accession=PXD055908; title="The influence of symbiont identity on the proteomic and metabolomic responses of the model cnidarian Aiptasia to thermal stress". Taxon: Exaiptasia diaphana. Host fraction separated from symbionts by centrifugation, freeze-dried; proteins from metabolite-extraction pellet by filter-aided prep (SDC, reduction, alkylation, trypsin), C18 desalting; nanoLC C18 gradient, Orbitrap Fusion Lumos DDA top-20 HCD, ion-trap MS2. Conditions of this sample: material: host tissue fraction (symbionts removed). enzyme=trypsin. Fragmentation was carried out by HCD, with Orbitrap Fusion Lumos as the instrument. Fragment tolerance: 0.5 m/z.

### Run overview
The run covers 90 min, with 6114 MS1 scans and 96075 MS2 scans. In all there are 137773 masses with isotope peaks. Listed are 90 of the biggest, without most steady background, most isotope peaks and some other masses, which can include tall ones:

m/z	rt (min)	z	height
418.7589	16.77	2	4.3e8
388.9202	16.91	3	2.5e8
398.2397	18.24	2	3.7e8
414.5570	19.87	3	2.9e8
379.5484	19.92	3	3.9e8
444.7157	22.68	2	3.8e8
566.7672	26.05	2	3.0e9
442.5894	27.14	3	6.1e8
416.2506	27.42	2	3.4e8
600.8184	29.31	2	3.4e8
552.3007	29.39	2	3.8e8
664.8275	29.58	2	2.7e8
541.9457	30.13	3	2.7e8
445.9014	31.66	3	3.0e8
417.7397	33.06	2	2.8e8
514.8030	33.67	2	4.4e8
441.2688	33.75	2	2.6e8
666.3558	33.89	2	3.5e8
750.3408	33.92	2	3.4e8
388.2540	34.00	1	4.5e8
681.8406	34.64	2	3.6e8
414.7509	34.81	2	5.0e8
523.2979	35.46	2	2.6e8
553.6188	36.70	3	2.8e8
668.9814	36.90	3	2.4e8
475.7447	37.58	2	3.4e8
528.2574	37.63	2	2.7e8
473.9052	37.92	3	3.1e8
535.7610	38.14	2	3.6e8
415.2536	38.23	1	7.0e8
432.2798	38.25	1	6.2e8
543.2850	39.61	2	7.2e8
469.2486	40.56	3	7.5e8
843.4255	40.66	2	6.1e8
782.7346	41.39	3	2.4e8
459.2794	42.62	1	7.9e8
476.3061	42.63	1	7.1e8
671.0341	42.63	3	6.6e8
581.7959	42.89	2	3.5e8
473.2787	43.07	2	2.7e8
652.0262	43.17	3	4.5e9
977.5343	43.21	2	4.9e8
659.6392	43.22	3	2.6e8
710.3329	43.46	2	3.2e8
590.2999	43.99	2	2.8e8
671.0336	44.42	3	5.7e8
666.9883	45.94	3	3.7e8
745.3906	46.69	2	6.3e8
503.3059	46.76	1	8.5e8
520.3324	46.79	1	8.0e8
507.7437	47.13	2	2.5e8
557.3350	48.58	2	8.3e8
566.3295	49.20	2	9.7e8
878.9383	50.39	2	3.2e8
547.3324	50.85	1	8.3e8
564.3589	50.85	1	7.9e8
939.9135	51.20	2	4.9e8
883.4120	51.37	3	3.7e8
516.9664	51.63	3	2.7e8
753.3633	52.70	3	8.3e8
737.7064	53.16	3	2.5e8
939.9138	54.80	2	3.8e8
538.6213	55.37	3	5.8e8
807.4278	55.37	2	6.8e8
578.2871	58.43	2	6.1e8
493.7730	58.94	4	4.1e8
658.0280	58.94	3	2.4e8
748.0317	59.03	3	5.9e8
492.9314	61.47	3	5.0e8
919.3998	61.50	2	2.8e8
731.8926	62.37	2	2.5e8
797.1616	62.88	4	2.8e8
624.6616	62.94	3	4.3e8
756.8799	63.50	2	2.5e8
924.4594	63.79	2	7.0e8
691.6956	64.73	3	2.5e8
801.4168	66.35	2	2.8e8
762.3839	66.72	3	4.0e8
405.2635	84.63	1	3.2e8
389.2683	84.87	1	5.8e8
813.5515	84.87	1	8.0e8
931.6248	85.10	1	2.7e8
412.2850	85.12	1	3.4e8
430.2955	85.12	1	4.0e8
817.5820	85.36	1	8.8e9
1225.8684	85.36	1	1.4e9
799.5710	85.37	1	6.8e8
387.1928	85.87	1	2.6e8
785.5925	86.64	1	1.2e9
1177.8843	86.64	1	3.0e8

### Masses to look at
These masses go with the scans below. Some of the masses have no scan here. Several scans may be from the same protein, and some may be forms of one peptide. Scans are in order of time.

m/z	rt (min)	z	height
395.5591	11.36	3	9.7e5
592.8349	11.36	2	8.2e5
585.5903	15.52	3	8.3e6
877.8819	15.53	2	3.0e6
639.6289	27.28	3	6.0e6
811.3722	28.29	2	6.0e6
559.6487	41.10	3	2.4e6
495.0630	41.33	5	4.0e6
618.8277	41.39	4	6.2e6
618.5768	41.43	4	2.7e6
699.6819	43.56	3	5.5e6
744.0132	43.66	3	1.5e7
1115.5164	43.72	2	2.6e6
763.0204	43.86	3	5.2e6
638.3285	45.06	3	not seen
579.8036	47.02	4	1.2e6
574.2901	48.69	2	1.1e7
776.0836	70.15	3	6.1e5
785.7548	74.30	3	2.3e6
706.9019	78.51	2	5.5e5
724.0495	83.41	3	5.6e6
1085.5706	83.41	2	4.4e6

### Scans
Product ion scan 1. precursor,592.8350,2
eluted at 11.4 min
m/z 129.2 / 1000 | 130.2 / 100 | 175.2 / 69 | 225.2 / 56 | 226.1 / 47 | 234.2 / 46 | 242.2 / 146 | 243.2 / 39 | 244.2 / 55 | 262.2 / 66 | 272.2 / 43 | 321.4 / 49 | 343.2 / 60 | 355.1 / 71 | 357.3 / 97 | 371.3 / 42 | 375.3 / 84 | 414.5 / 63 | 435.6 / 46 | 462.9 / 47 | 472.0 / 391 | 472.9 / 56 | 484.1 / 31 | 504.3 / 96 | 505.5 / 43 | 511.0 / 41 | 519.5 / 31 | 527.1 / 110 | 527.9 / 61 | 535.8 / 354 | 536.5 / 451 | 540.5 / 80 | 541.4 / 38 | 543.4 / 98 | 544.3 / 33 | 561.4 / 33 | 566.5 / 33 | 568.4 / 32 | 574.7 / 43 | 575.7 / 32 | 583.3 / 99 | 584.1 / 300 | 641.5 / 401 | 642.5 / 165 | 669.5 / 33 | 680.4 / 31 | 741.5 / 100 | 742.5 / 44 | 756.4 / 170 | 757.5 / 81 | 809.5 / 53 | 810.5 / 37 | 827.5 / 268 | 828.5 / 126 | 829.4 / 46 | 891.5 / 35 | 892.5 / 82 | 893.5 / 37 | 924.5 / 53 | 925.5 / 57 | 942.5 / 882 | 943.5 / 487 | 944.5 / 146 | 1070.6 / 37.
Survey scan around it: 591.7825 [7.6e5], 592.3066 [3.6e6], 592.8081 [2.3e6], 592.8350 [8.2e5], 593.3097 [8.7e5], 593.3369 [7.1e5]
Proposed peptide: IQNSAEKAVPK
Confidence in the match: strong, 90%
Ion assignments:
| m/z | ion |
|---|---|
| 244.2 | y2 |
| 343.2 | y3 |
| 943.5 | y9 |
| 536.5 | y10^2 |
| 242.2 | b2 |
| 129.2 | y1-18 |
| 925.5 | y9-18 |
| 225.2 | b2-17 |
| 924.5 | b9-17 |
| 584.1 | parent-18^2 |
| 944.5 | y9 iso1 |

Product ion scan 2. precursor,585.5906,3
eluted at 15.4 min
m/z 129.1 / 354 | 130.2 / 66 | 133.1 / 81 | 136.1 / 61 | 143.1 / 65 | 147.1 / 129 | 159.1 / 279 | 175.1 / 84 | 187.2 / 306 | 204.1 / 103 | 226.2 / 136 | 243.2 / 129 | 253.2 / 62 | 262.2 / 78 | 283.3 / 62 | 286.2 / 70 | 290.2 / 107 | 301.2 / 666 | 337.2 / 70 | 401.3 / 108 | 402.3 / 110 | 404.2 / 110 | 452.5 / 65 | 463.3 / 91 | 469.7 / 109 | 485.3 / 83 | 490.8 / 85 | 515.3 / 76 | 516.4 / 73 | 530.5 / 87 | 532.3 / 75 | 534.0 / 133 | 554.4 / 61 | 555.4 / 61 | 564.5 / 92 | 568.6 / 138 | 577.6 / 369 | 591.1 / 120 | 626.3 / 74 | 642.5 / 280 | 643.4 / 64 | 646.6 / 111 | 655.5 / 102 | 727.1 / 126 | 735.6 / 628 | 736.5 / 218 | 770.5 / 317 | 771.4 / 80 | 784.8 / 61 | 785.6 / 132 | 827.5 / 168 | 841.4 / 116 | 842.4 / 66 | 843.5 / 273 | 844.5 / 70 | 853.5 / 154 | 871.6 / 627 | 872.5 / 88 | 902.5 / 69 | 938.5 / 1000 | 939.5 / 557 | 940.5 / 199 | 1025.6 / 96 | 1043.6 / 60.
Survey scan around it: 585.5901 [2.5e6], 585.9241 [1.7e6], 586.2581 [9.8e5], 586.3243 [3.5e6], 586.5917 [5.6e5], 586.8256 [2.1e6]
Proposed peptide: DAVC(+57.02)ENKPAGSYQC(+57.02)R
Confidence in the match: very strong, 99%
From: EGF-like domain-containing protein (A0A913XJQ7)
Ion assignments:
| m/z | ion |
|---|---|
| 175.1 | y1 |
| 463.3 | y3 |
| 626.3 | y4 |
| 770.5 | y6 |
| 841.4 | y7 |
| 938.5 | y8 |
| 469.7 | y8^2 |
| 534.0 | y9^2 |
| 591.1 | y10^2 |
| 655.5 | y11^2 |
| 735.6 | y12^2 |
| 490.8 | y12^3 |
| 784.8 | y13^2 |
| 187.2 | b2 |
| 286.2 | b3 |
| 159.1 | a2 |
| 136.1 | imm(Y) |
| 771.4 | y6 iso1 |
| 842.4 | y7 iso1 |
| 939.5 | y8 iso1 |

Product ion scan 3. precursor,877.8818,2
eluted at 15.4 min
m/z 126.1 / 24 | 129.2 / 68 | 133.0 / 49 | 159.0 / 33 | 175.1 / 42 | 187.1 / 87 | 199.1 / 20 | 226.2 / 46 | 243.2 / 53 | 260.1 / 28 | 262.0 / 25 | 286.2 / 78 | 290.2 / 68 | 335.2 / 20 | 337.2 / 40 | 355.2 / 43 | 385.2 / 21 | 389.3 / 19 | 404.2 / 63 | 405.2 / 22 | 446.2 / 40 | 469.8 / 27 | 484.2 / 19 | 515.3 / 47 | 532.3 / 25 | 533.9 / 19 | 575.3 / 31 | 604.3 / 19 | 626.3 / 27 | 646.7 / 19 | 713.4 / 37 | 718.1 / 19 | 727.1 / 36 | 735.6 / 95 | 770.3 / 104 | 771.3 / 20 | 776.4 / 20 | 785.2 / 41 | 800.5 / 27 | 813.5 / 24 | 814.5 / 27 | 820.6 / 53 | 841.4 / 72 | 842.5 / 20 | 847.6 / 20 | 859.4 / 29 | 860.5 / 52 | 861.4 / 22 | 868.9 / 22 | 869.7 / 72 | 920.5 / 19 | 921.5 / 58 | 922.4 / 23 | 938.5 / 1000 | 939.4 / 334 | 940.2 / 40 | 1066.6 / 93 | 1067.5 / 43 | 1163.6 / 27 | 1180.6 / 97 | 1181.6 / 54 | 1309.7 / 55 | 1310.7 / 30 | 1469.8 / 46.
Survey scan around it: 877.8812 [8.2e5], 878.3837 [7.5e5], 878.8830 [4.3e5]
The same neutral mass as scan 2, at another charge and at about the same time. The peaks in common include scan 2's b3, y1, y4, y6, y7, y8, y8^2 and y12^2.
Proposed peptide: DAVC(+57.02)ENKPAGSYQC(+57.02)R
Confidence in the match: very strong, 99%
From: EGF-like domain-containing protein (A0A913XJQ7)
Ion assignments:
| m/z | ion |
|---|---|
| 175.1 | y1 |
| 335.2 | y2 |
| 626.3 | y4 |
| 713.4 | y5 |
| 770.3 | y6 |
| 841.4 | y7 |
| 938.5 | y8 |
| 469.8 | y8^2 |
| 1066.6 | y9 |
| 1180.6 | y10 |
| 1309.7 | y11 |
| 1469.8 | y12 |
| 735.6 | y12^2 |
| 820.6 | y14^2 |
| 187.1 | b2 |
| 286.2 | b3 |
| 575.3 | b5 |
| 920.5 | y8-18 |
| 921.5 | y8-17 |
| 1163.6 | y10-17 |
| 800.5 | b7-17 |
| 159.0 | a2 |
| 771.3 | y6 iso1 |
| 842.5 | y7 iso1 |
| 922.4 | y8-17 iso1 |
| 939.4 | y8 iso1 |
| 1067.5 | y9 iso1 |
| 1181.6 | y10 iso1 |
| 1310.7 | y11 iso1 |

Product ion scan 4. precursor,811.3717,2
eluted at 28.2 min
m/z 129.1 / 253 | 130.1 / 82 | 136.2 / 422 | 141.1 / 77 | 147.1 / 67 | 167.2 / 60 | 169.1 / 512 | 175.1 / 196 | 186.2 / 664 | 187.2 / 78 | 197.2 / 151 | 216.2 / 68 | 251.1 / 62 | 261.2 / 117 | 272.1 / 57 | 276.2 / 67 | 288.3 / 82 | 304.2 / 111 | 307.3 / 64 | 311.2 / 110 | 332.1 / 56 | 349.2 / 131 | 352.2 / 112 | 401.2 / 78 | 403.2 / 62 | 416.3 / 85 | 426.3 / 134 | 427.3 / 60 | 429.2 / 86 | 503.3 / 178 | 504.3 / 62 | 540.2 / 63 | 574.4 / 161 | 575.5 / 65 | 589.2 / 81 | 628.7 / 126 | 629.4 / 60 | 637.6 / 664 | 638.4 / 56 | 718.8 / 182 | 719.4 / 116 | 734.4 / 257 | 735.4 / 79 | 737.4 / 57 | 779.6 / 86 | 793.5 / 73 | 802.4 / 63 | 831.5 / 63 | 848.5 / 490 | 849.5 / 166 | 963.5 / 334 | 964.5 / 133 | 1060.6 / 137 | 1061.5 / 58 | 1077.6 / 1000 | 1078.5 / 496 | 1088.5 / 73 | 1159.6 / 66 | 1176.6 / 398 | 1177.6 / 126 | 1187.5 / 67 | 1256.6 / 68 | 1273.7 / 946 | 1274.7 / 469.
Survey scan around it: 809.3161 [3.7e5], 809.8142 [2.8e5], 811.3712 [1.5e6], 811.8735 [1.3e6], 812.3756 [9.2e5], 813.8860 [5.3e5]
Proposed peptide: ANYPVNDNC(+57.02)ASQLR
Confidence in the match: very strong, 99%
From: H15 domain-containing protein (A0A913Y9G9)
Ion assignments:
| m/z | ion |
|---|---|
| 175.1 | y1 |
| 288.3 | y2 |
| 416.3 | y3 |
| 503.3 | y4 |
| 574.4 | y5 |
| 734.4 | y6 |
| 848.5 | y7 |
| 963.5 | y8 |
| 1077.6 | y9 |
| 1176.6 | y10 |
| 1273.7 | y11 |
| 637.6 | y11^2 |
| 718.8 | y12^2 |
| 186.2 | b2 |
| 349.2 | b3 |
| 831.5 | y7-17 |
| 1060.6 | y9-17 |
| 1159.6 | y10-17 |
| 1256.6 | y11-17 |
| 169.1 | b2-17 |
| 332.1 | b3-17 |
| 429.2 | b4-17 |
| 802.4 | parent-18^2 |
| 136.2 | imm(Y) |
| 504.3 | y4 iso1 |
| 575.5 | y5 iso1 |
| 735.4 | y6 iso1 |
| 849.5 | y7 iso1 |
| 964.5 | y8 iso1 |
| 1061.5 | y9-17 iso1 |
| 1078.5 | y9 iso1 |
| 1177.6 | y10 iso1 |
| 1274.7 | y11 iso1 |

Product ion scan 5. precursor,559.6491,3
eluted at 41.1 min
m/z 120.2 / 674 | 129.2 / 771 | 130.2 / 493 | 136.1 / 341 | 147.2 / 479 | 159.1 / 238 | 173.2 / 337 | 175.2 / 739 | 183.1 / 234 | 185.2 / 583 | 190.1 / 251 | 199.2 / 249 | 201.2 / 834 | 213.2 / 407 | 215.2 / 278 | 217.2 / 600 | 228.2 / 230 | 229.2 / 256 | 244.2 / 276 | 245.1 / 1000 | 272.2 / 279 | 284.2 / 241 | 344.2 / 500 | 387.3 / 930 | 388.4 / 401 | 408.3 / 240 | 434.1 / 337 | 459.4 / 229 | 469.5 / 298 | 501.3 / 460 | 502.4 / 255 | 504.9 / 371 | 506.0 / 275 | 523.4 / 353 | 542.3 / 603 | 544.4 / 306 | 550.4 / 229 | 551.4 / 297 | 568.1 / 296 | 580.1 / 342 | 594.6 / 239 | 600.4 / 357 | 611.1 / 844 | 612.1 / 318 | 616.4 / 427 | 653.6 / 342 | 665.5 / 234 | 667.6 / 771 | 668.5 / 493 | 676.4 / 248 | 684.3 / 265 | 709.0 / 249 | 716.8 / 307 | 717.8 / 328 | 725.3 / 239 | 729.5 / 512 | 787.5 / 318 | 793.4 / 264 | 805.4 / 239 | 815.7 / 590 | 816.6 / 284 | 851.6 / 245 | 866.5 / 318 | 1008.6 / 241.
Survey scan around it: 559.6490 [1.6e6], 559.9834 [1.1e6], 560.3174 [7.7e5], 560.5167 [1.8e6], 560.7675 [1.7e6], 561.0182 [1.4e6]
Proposed peptide: DEVIVLAAHIDTPKR
Confidence in the match: very strong, 99%
From: EGF-like domain-containing protein (A0A913XJQ7)
Ion assignments:
| m/z | ion |
|---|---|
| 175.2 | y1 |
| 501.3 | y4 |
| 616.4 | y5 |
| 729.5 | y6 |
| 866.5 | y7 |
| 434.1 | y7^2 |
| 469.5 | y8^2 |
| 1008.6 | y9 |
| 504.9 | y9^2 |
| 611.1 | y11^2 |
| 667.6 | y12^2 |
| 716.8 | y13^2 |
| 245.1 | b2 |
| 344.2 | b3 |
| 229.2 | b4^2 |
| 793.4 | b8-18 |
| 217.2 | a2 |

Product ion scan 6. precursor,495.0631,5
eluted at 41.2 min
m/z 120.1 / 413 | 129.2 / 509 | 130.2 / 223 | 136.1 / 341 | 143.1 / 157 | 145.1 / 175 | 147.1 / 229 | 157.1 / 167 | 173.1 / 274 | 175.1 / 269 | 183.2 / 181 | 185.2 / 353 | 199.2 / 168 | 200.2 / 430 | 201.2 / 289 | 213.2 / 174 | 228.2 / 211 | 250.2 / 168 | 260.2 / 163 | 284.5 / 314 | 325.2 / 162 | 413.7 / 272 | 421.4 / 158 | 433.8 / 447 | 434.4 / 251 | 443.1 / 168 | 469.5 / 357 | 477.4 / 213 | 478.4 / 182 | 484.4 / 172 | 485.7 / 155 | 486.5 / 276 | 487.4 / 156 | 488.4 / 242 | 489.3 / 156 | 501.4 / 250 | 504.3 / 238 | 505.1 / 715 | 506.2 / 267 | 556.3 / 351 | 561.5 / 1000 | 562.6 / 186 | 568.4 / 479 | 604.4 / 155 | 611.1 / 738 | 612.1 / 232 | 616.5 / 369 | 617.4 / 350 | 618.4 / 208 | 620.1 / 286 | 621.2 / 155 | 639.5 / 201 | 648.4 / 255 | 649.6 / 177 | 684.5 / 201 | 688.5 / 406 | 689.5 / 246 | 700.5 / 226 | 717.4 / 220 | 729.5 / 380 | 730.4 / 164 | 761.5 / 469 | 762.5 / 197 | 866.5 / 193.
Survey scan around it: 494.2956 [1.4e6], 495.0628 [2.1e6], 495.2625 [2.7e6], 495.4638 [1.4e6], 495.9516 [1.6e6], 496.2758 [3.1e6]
Relative to scan 5, the neutral mass is about 794.35 Da heavier. The peaks in common include that scan's y4, y5, y6, y7, y7^2, y8^2, y9^2 and y11^2.
Proposed peptide: GSNYGTSKDEVIVLAAHIDTPKR
Confidence in the match: very strong, 99%
From: EGF-like domain-containing protein (A0A913XJQ7)
Ion assignments:
| m/z | ion |
|---|---|
| 175.1 | y1 |
| 501.4 | y4 |
| 616.5 | y5 |
| 729.5 | y6 |
| 866.5 | y7 |
| 433.8 | y7^2 |
| 469.5 | y8^2 |
| 505.1 | y9^2 |
| 611.1 | y11^2 |
| 145.1 | b2 |
| 157.1 | y1-18 |
| 136.1 | imm(Y) |
| 730.4 | y6 iso1 |

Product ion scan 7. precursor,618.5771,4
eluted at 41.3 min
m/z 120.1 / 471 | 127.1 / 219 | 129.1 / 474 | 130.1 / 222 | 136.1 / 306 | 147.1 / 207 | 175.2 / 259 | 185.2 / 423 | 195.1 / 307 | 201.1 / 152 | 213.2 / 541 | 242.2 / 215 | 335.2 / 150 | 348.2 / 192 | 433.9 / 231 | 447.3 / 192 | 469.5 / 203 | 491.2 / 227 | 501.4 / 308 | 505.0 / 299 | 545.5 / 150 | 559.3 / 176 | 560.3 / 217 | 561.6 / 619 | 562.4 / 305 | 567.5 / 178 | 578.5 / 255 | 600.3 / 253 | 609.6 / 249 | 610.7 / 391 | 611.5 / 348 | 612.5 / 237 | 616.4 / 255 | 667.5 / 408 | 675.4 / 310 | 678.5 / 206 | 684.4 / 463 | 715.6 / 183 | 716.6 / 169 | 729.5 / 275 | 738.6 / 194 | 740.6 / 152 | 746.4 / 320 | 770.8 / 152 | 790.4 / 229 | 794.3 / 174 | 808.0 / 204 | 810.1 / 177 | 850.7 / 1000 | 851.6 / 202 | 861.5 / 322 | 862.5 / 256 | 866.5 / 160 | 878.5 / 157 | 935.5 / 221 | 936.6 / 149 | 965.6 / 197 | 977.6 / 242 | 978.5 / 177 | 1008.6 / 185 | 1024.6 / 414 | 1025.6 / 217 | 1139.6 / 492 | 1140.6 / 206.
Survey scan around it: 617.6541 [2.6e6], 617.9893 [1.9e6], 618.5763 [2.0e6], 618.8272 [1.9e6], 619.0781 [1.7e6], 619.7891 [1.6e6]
Same neutral mass as scan 6, in a different charge state and at about the same time. Shared peaks include scan 6's y4, y5, y6, y7, y7^2, y8^2, y9^2 and y11^2.
Proposed peptide: GSNYGTSKDEVIVLAAHIDTPKR
Confidence in the match: very strong, 99%
From: EGF-like domain-containing protein (A0A913XJQ7)
Ion assignments:
| m/z | ion |
|---|---|
| 175.2 | y1 |
| 501.4 | y4 |
| 616.4 | y5 |
| 729.5 | y6 |
| 866.5 | y7 |
| 433.9 | y7^2 |
| 469.5 | y8^2 |
| 1008.6 | y9 |
| 505.0 | y9^2 |
| 610.7 | y11^2 |
| 667.5 | y12^2 |
| 684.4 | y19^3 |
| 738.6 | y20^3 |
| 127.1 | b2-18 |
| 242.2 | b3-17 |
| 136.1 | imm(Y) |

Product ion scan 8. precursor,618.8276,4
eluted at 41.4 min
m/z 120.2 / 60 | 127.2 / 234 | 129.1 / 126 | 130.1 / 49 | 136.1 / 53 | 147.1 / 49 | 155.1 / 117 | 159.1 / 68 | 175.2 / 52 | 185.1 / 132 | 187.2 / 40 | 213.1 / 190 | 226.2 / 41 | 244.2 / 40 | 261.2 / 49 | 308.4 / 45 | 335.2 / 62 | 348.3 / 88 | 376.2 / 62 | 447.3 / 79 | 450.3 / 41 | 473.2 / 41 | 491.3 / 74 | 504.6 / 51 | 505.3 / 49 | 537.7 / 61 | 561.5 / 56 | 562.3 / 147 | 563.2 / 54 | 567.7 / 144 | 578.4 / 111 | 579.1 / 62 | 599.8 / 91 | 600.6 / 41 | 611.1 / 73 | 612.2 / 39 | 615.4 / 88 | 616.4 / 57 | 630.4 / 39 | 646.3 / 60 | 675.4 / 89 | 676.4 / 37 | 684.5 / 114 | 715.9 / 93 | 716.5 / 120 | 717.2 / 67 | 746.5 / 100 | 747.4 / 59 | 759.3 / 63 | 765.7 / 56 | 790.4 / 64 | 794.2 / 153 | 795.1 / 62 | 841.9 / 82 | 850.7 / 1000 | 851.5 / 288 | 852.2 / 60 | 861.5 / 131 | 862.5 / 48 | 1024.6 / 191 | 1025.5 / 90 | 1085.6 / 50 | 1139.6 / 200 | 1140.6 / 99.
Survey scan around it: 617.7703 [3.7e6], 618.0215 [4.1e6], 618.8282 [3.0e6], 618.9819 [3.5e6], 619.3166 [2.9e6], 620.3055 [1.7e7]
Proposed peptide: GSNYGTSKDEVIVLAAHIDTPKR selected as M+1
Confidence in the match: weak, 40%
Also possible: something else (weak, 60%)
From: EGF-like domain-containing protein (A0A913XJQ7), if the peptide is right
Ion assignments:
| m/z | ion |
|---|---|
| 175.2 | y1 |
| 611.1 | y11^2 |
| 684.5 | y19^3 |
| 127.2 | b2-18 |
| 562.3 | b6-18 |
| 136.1 | imm(Y) |

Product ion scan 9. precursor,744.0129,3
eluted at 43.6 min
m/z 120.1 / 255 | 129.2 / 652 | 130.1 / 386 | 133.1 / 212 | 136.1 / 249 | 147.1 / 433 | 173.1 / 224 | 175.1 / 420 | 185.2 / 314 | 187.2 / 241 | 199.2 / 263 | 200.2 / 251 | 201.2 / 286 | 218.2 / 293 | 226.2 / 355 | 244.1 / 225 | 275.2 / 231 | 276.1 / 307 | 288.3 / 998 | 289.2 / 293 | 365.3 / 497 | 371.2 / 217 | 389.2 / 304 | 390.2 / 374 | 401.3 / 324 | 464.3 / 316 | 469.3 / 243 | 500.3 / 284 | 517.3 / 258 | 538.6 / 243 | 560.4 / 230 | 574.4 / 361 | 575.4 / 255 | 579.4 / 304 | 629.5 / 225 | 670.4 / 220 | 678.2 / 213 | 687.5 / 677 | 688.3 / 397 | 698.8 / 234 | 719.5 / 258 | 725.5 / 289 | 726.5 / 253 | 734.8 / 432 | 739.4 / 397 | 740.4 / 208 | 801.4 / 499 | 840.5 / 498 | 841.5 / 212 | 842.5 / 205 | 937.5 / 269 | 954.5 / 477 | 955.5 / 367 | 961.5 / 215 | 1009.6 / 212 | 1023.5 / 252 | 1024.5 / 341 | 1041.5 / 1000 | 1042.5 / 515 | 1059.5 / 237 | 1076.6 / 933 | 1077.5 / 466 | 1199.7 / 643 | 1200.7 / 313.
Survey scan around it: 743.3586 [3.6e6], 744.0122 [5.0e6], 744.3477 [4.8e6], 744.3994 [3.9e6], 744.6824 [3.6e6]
Proposed peptide: KPYQGINC(+57.02)DLSNTC(+57.02)DVFAK
Confidence in the match: very strong, 99%
From: EGF-like domain-containing protein (A0A913XJQ7)
Ion assignments:
| m/z | ion |
|---|---|
| 147.1 | y1 |
| 218.2 | y2 |
| 365.3 | y3 |
| 464.3 | y4 |
| 579.4 | y5 |
| 739.4 | y6 |
| 840.5 | y7 |
| 954.5 | y8 |
| 1041.5 | y9 |
| 226.2 | b2 |
| 389.2 | b3 |
| 517.3 | b4 |
| 574.4 | b5 |
| 687.5 | b6 |
| 801.4 | b7 |
| 401.3 | b7^2 |
| 961.5 | b8 |
| 1076.6 | b9 |
| 538.6 | b9^2 |
| 129.2 | y1-18 |
| 201.2 | y2-17 |
| 937.5 | y8-17 |
| 1023.5 | y9-18 |
| 371.2 | b3-18 |
| 500.3 | b4-17 |
| 670.4 | b6-17 |
| 1059.5 | b9-17 |
| 120.1 | imm(F) |
| 136.1 | imm(Y) |
| 688.3 | b6 iso1 |
| 740.4 | y6 iso1 |
| 841.5 | y7 iso1 |
| 955.5 | y8 iso1 |
| 1077.5 | b9 iso1 |

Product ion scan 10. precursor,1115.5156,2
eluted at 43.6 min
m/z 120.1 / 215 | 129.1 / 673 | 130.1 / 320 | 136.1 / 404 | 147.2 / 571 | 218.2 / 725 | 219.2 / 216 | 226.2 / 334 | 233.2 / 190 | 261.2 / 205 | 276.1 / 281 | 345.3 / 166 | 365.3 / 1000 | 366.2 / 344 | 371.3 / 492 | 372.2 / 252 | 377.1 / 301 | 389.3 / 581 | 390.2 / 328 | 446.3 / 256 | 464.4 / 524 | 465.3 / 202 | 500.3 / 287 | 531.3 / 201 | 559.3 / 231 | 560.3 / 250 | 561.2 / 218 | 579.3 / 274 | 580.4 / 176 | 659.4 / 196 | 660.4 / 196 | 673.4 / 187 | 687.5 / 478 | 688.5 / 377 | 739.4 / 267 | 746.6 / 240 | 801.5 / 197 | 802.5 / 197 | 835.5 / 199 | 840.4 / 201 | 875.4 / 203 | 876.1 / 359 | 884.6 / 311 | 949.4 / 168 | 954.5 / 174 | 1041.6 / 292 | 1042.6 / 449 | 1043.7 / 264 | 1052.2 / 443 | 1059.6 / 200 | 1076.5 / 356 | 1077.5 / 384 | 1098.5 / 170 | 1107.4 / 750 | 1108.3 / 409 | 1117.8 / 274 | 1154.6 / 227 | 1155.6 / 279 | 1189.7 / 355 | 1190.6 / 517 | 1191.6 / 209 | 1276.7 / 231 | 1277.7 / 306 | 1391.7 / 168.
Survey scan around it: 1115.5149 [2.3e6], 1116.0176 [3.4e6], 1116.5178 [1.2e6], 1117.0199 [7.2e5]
Same neutral mass as scan 9, in a different charge state and at about the same time. Recurring here: scan 9's y2, y3, y4, y5, y6, y7, y8 and y9.
Proposed peptide: KPYQGINC(+57.02)DLSNTC(+57.02)DVFAK
Confidence in the match: very strong, 99%
From: EGF-like domain-containing protein (A0A913XJQ7)
Ion assignments:
| m/z | ion |
|---|---|
| 147.2 | y1 |
| 218.2 | y2 |
| 365.3 | y3 |
| 464.4 | y4 |
| 579.3 | y5 |
| 739.4 | y6 |
| 840.4 | y7 |
| 954.5 | y8 |
| 1041.6 | y9 |
| 1154.6 | y10 |
| 226.2 | b2 |
| 389.3 | b3 |
| 687.5 | b6 |
| 801.5 | b7 |
| 1076.5 | b9 |
| 1189.7 | b10 |
| 1276.7 | b11 |
| 746.6 | b13^2 |
| 129.1 | y1-18 |
| 446.3 | y4-18 |
| 371.3 | b3-18 |
| 500.3 | b4-17 |
| 1059.6 | b9-17 |
| 659.4 | a6 |
| 1042.6 | b18^2 or y18-18^2 |
| 1107.4 | parent-17^2 |
| 120.1 | imm(F) |
| 136.1 | imm(Y) |
| 366.2 | y3 iso1 |
| 465.3 | y4 iso1 |

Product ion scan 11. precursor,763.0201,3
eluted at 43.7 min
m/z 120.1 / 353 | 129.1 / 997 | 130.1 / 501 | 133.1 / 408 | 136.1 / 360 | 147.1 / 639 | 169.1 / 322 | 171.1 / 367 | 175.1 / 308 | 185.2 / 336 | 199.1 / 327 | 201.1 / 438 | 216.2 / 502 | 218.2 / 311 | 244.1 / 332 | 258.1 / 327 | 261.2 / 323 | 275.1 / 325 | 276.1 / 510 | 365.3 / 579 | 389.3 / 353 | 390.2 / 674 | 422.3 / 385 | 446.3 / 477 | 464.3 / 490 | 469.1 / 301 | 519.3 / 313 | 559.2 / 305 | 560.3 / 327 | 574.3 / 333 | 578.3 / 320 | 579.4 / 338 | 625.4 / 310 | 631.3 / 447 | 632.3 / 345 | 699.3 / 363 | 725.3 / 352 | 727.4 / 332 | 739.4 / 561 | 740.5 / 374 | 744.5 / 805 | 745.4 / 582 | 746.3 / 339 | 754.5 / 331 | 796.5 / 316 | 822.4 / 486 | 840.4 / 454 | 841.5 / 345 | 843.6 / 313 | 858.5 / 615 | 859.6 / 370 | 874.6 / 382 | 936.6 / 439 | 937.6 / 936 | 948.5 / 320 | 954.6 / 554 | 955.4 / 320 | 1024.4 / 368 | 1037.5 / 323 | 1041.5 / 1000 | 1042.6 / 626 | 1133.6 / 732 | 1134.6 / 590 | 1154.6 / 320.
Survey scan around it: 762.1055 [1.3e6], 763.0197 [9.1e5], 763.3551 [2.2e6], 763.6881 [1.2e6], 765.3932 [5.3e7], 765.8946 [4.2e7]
Relative to scan 9, this peptide measures about 57.02 Da heavier. Recurring here: that scan's y2, y3, y4, y5, y6, y7, y8 and y9. Shifted by that mass: scan 9's b3 to 446.3, b4 to 574.3, b5 to 631.3, b6 to 744.5, b7 to 858.5.
Proposed peptide: (+57.02)-KPYQGINC(+57.02)DLSNTC(+57.02)DVFAK
Confidence in the match: moderate, 70%
Also possible: something else (very weak, 30%)
From: EGF-like domain-containing protein (A0A913XJQ7), if the peptide is right
Ion assignments:
| m/z | ion |
|---|---|
| 147.1 | y1 |
| 218.2 | y2 |
| 365.3 | y3 |
| 464.3 | y4 |
| 579.4 | y5 |
| 739.4 | y6 |
| 840.4 | y7 |
| 954.6 | y8 |
| 1041.5 | y9 |
| 1154.6 | y10 |
| 446.3 | b3 |
| 574.3 | b4 |
| 631.3 | b5 |
| 744.5 | b6 |
| 858.5 | b7 |
| 1133.6 | b9 |
| 120.1 | imm(F) |
| 136.1 | imm(Y) |
| 859.6 | b7 iso1 |
| 955.4 | y8 iso1 |
| 1042.6 | y9 iso1 |
| 1134.6 | b9 iso1 |

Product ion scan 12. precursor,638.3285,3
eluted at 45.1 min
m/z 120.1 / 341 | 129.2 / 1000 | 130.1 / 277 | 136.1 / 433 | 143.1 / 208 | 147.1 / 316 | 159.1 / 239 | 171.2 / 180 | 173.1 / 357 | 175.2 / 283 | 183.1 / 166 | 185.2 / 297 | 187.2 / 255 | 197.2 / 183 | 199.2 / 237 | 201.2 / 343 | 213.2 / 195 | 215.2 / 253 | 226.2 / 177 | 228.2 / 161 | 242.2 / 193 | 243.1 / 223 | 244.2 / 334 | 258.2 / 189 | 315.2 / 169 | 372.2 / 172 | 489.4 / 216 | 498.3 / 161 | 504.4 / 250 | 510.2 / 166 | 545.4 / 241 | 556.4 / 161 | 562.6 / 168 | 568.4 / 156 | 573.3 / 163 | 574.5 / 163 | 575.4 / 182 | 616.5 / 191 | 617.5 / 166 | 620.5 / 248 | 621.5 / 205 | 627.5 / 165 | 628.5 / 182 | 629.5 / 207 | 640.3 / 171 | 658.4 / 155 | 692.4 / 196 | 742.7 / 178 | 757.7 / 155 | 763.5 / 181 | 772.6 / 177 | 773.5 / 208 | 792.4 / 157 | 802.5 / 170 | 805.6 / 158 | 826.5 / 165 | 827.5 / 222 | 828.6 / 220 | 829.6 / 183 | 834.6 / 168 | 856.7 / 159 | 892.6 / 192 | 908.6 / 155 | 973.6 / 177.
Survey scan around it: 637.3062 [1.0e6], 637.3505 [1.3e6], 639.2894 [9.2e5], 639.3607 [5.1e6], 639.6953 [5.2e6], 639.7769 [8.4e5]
Proposed peptide: KADLPDWLEVKEDEPK selected as M+1
Confidence in the match: very strong, 99%
From: Uncharacterized protein (A0A913WV93)
Ion assignments:
| m/z | ion |
|---|---|
| 147.1 | y1 |
| 244.2 | y2 |
| 973.6 | y8 |
| 892.6 | y15^2 |
| 315.2 | b3 |
| 640.3 | b6 |
| 129.2 | y1-18 |
| 226.2 | y2-18 |
| 183.1 | b2-17 |
| 159.1 | imm(W) |

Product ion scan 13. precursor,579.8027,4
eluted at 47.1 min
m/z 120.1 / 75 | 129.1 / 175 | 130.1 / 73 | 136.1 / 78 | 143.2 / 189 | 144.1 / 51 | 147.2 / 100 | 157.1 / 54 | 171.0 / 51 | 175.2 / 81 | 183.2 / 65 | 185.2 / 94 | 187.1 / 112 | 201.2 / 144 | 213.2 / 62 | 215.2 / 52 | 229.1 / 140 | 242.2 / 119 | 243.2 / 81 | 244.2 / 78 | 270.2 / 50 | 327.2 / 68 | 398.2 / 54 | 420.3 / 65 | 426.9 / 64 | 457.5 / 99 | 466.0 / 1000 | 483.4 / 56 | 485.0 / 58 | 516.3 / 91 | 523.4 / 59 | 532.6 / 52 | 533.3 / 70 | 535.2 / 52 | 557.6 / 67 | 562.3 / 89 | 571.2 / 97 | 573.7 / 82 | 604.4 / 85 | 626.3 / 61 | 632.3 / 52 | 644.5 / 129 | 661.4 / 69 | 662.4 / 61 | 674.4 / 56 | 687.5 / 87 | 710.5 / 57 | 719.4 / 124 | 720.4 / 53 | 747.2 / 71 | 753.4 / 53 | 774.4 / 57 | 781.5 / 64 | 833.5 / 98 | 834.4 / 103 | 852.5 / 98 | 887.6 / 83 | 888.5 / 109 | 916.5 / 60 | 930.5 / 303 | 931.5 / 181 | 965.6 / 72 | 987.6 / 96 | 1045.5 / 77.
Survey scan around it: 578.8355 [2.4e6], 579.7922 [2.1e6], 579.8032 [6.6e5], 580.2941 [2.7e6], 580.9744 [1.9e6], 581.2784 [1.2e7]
Proposed peptide: GSNYGTSKDEVIVLAAHIDTPK selected as M+1
Confidence in the match: very strong, 99%
From: EGF-like domain-containing protein (A0A913XJQ7)
Ion assignments:
| m/z | ion |
|---|---|
| 147.2 | y1 |
| 710.5 | y6 |
| 781.5 | y7 |
| 852.5 | y8 |
| 965.6 | y9 |
| 483.4 | y9^2 |
| 398.2 | b8^2 |
| 129.1 | y1-18 |
| 327.2 | y3-18 |
| 834.4 | y8-18 |
| 242.2 | b3-17 |
| 562.3 | b6-18 |
| 136.1 | imm(Y) |

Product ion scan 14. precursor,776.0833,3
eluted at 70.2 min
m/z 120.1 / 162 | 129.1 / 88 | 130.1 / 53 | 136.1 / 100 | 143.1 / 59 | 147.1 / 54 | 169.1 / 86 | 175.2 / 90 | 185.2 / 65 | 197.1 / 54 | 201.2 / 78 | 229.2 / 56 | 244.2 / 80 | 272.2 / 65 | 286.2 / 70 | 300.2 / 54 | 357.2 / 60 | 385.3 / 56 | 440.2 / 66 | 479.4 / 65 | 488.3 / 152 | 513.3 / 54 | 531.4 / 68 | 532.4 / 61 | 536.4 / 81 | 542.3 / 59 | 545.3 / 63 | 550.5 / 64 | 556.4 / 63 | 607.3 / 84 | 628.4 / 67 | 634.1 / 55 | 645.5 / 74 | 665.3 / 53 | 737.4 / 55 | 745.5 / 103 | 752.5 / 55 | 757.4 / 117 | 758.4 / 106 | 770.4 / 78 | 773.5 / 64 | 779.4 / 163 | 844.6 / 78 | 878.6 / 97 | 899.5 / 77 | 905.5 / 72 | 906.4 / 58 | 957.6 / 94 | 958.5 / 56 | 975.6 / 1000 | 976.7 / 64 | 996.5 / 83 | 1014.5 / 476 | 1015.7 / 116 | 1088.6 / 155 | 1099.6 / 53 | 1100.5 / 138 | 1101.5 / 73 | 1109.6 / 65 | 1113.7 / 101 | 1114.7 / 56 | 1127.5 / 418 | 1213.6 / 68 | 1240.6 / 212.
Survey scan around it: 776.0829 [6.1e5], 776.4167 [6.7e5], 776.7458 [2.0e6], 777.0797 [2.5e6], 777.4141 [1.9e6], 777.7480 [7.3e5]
Proposed peptide: RDAGGVNNDGSGLVGLVTIAEALK
Confidence in the match: very strong, 99%
From: EGF-like domain-containing protein (A0A913XJQ7)
Ion assignments:
| m/z | ion |
|---|---|
| 147.1 | y1 |
| 531.4 | y5 |
| 745.5 | y7 |
| 844.6 | y8 |
| 957.6 | y9 |
| 1014.5 | y10 |
| 1113.7 | y11 |
| 272.2 | b2 |
| 229.2 | b5^2 |
| 556.4 | b6 |
| 899.5 | b9 |
| 1100.5 | b12 |
| 1213.6 | b13 |
| 607.3 | b13^2 |
| 513.3 | y5-18 |
| 440.2 | b5-17 |
| 244.2 | a2 |
| 129.1 | a1 or y1-18 |
| 958.5 | y9 iso1 |
| 1015.7 | y10 iso1 |
| 1101.5 | b12 iso1 |
| 1114.7 | y11 iso1 |

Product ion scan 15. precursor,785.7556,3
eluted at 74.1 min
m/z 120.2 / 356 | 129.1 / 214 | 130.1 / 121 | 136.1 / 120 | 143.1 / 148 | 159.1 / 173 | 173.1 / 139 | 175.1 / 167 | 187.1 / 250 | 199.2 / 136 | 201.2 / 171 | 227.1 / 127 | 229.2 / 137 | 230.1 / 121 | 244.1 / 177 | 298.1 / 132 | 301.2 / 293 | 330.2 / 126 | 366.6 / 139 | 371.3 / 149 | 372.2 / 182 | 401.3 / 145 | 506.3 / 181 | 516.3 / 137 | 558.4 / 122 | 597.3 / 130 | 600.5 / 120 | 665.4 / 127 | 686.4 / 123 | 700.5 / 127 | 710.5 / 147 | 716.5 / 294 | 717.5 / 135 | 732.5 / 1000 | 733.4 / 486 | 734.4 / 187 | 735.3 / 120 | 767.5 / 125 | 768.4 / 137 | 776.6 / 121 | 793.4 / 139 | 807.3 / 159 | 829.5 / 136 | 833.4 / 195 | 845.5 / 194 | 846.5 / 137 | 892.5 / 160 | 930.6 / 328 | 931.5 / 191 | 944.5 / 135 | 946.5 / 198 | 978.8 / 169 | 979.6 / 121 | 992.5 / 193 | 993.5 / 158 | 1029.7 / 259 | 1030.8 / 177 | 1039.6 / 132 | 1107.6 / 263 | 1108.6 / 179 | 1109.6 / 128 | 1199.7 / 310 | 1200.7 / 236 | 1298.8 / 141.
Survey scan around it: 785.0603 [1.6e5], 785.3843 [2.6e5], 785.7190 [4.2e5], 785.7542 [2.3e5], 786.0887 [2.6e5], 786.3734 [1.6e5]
Proposed peptide: DAGGVNNDGSGLVGLVTIAEALKGK
Confidence in the match: very strong, 99%
From: EGF-like domain-containing protein (A0A913XJQ7)
Ion assignments:
| m/z | ion |
|---|---|
| 516.3 | y5 |
| 716.5 | y7 |
| 829.5 | y8 |
| 930.6 | y9 |
| 1029.7 | y10 |
| 1199.7 | y12 |
| 600.5 | y12^2 |
| 1298.8 | y13 |
| 807.3 | y17^2 |
| 978.8 | y20^2 |
| 187.1 | b2 |
| 244.1 | b3 |
| 301.2 | b4 |
| 944.5 | b11 |
| 129.1 | y1-18 |
| 159.1 | a2 |
| 372.2 | a5 or b8^2 |
| 717.5 | y7 iso1 |
| 931.5 | y9 iso1 |
| 1030.8 | y10 iso1 |
| 1200.7 | y12 iso1 |

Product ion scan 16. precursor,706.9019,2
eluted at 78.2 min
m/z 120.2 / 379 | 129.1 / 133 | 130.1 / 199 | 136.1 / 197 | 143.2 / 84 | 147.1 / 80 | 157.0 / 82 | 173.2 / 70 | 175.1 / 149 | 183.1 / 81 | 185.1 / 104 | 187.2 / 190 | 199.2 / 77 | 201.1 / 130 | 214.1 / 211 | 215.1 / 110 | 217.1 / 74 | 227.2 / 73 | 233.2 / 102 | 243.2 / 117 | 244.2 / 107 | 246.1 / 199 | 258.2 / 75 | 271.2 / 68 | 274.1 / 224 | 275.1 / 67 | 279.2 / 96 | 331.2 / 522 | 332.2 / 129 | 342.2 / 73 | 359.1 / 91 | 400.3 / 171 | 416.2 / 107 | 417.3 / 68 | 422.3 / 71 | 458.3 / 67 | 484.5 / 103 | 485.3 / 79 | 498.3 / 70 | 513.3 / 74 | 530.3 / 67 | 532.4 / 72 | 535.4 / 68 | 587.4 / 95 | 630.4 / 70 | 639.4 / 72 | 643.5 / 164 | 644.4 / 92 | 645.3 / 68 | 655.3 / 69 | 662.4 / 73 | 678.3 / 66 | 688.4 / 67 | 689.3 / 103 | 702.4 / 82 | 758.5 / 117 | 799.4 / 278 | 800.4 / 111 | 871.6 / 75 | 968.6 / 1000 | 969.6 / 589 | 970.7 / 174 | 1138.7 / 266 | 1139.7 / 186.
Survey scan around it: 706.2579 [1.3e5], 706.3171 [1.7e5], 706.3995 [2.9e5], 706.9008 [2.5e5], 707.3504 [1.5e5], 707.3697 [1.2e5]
Proposed peptide: SWGLPLDLLIER selected as M+1
Confidence in the match: very strong, 99%
From: Uncharacterized protein (A0A913WV93)
Ion assignments:
| m/z | ion |
|---|---|
| 175.1 | y1 |
| 417.3 | y3 |
| 530.3 | y4 |
| 643.5 | y5 |
| 758.5 | y6 |
| 871.6 | y7 |
| 968.6 | y8 |
| 1138.7 | y10 |
| 274.1 | b2 |
| 331.2 | b3 |
| 400.3 | y3-17 |
| 532.4 | y9-18^2 |
| 246.1 | a2 |
| 416.2 | a4 |
| 644.4 | y5 iso1 |
| 969.6 | y8 iso1 |
| 1139.7 | y10 iso1 |

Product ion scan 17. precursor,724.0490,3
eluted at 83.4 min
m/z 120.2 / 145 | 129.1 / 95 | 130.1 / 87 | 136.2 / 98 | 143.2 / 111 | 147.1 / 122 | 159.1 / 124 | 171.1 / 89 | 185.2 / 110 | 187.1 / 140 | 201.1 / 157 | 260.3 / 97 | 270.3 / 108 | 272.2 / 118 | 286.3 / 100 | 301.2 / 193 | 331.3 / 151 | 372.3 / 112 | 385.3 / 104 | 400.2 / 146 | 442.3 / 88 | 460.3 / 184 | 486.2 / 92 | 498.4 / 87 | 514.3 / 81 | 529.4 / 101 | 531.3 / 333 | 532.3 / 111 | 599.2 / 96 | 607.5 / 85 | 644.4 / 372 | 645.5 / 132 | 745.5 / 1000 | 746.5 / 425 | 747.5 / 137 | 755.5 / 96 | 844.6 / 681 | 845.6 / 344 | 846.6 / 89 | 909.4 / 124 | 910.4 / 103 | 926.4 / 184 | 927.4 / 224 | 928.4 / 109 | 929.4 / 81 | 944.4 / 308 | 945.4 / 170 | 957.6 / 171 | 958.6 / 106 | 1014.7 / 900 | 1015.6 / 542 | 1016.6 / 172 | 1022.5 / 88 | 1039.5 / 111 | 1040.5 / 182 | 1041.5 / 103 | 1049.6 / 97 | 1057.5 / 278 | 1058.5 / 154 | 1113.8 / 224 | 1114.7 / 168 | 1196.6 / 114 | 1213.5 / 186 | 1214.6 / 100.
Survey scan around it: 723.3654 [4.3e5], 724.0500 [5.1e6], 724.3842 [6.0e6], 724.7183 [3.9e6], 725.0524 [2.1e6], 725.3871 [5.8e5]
Against scan 14, this peptide measures about 156.10 Da lighter. Recurring here: that scan's y1, y5, y7, y8, y9, y10 and y11. Moved by the same mass, divided by the ion's charge: scan 14's b6 to 400.2 (b5 here), b12 to 944.4 (b11 here), b13 to 1057.5 (b12 here), b13^2 to 529.4 (b12^2 here).
Proposed peptide: DAGGVNNDGSGLVGLVTIAEALK
Confidence in the match: very strong, 99%
From: EGF-like domain-containing protein (A0A913XJQ7)
Ion assignments:
| m/z | ion |
|---|---|
| 147.1 | y1 |
| 260.3 | y2 |
| 331.3 | y3 |
| 460.3 | y4 |
| 531.3 | y5 |
| 644.4 | y6 |
| 745.5 | y7 |
| 844.6 | y8 |
| 957.6 | y9 |
| 1014.7 | y10 |
| 1113.8 | y11 |
| 187.1 | b2 |
| 301.2 | b4 |
| 400.2 | b5 |
| 514.3 | b6 |
| 944.4 | b11 |
| 1057.5 | b12 |
| 529.4 | b12^2 |
| 1213.5 | b14 |
| 607.5 | b14^2 |
| 129.1 | y1-18 |
| 442.3 | y4-18 |
| 1039.5 | b12-18 |
| 159.1 | a2 |
| 486.2 | a6 |
| 372.3 | a5 or b8^2 |
| 532.3 | y5 iso1 |
| 645.5 | y6 iso1 |
| 746.5 | y7 iso1 |
| 845.6 | y8 iso1 |
| 945.4 | b11 iso1 |
| 958.6 | y9 iso1 |
| 1015.6 | y10 iso1 |
| 1058.5 | b12 iso1 |
| 1114.7 | y11 iso1 |
| 1214.6 | b14 iso1 |

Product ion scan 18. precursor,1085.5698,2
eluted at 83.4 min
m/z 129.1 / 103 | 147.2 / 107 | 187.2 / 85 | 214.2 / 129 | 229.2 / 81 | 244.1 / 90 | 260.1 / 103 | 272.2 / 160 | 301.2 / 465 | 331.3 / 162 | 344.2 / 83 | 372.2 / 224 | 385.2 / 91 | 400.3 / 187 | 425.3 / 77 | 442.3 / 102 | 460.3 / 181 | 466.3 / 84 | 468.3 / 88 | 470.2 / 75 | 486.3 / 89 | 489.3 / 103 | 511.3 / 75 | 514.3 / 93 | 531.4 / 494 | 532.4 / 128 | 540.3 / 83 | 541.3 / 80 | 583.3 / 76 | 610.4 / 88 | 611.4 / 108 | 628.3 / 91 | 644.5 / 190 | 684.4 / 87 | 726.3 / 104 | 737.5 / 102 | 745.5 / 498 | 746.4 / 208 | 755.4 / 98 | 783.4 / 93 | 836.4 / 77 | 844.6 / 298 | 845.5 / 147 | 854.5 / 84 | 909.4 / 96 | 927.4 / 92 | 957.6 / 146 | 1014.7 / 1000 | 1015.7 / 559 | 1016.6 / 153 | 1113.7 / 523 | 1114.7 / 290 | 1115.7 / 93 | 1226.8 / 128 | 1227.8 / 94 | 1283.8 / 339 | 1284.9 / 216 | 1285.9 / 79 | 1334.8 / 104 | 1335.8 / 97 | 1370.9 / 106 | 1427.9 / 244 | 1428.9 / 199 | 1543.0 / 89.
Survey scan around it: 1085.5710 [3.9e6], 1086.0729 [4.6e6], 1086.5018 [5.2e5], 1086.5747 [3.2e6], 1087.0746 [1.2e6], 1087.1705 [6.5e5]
Same neutral mass as scan 17, in a different charge state and at about the same time. Shared peaks include that scan's y4, y5, y6, y7, y8, y9, y10 and y11.
Proposed peptide: DAGGVNNDGSGLVGLVTIAEALK
Confidence in the match: very strong, 99%
From: EGF-like domain-containing protein (A0A913XJQ7)
Ion assignments:
| m/z | ion |
|---|---|
| 147.2 | y1 |
| 260.1 | y2 |
| 331.3 | y3 |
| 460.3 | y4 |
| 531.4 | y5 |
| 644.5 | y6 |
| 745.5 | y7 |
| 844.6 | y8 |
| 957.6 | y9 |
| 1014.7 | y10 |
| 1113.7 | y11 |
| 1226.8 | y12 |
| 1283.8 | y13 |
| 1370.9 | y14 |
| 1427.9 | y15 |
| 1543.0 | y16 |
| 187.2 | b2 |
| 244.1 | b3 |
| 301.2 | b4 |
| 400.3 | b5 |
| 628.3 | b7 |
| 129.1 | y1-18 |
| 442.3 | y4-18 |
| 610.4 | b7-18 |
| 611.4 | b7-17 |
| 726.3 | b8-17 |
| 783.4 | b9-17 |
| 927.4 | b11-17 |
| 372.2 | a5 |
| 486.3 | a6 |
| 514.3 | b6 or y5-17 |
| 532.4 | y5 iso1 |
| 746.4 | y7 iso1 |
| 845.5 | y8 iso1 |
| 1015.7 | y10 iso1 |
| 1114.7 | y11 iso1 |
| 1227.8 | y12 iso1 |
| 1284.9 | y13 iso1 |
| 1428.9 | y15 iso1 |

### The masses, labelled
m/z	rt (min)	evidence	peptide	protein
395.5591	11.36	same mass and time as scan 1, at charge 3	IQNSAEKAVPK	-
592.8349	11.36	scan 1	IQNSAEKAVPK	-
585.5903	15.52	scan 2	DAVC(+57.02)ENKPAGSYQC(+57.02)R	EGF-like domain-containing protein (A0A913XJQ7)
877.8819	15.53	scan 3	DAVC(+57.02)ENKPAGSYQC(+57.02)R	EGF-like domain-containing protein (A0A913XJQ7)
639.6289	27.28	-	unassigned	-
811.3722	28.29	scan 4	ANYPVNDNC(+57.02)ASQLR	H15 domain-containing protein (A0A913Y9G9)
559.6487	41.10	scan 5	DEVIVLAAHIDTPKR	EGF-like domain-containing protein (A0A913XJQ7)
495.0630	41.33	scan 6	GSNYGTSKDEVIVLAAHIDTPKR	EGF-like domain-containing protein (A0A913XJQ7)
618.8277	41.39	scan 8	GSNYGTSKDEVIVLAAHIDTPKR selected as M+1 (only a guess)	EGF-like domain-containing protein (A0A913XJQ7), if the peptide is right
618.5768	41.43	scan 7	GSNYGTSKDEVIVLAAHIDTPKR	EGF-like domain-containing protein (A0A913XJQ7)
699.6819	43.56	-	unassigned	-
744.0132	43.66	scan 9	KPYQGINC(+57.02)DLSNTC(+57.02)DVFAK	EGF-like domain-containing protein (A0A913XJQ7)
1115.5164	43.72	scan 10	KPYQGINC(+57.02)DLSNTC(+57.02)DVFAK	EGF-like domain-containing protein (A0A913XJQ7)
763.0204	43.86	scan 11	(+57.02)-KPYQGINC(+57.02)DLSNTC(+57.02)DVFAK (uncertain)	EGF-like domain-containing protein (A0A913XJQ7), if the peptide is right
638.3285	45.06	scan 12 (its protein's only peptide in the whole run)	KADLPDWLEVKEDEPK selected as M+1	Uncharacterized protein (A0A913WV93) (rests on one peptide)
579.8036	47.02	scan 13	GSNYGTSKDEVIVLAAHIDTPK selected as M+1	EGF-like domain-containing protein (A0A913XJQ7)
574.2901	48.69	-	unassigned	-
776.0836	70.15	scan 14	RDAGGVNNDGSGLVGLVTIAEALK	EGF-like domain-containing protein (A0A913XJQ7)
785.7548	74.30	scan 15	DAGGVNNDGSGLVGLVTIAEALKGK	EGF-like domain-containing protein (A0A913XJQ7)
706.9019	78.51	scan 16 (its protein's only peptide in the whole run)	SWGLPLDLLIER selected as M+1	Uncharacterized protein (A0A913WV93) (rests on one peptide)
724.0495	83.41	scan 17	DAGGVNNDGSGLVGLVTIAEALK	EGF-like domain-containing protein (A0A913XJQ7)
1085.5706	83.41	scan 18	DAGGVNNDGSGLVGLVTIAEALK	EGF-like domain-containing protein (A0A913XJQ7)

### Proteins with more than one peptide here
- Scans 2, 3, 5, 6, 7, 9, 10, 13, 14, 15, 17 and 18: 8 peptides of EGF-like domain-containing protein (A0A913XJQ7). These scans cover residues 92-139, 318-336 and 405-419 of its 457 residues. Scans 8 and 11 may belong here too.
- Scans 12 and 16: 2 peptides of Uncharacterized protein (A0A913WV93). These scans cover residues 380-395 and 667-678 of its 724 residues.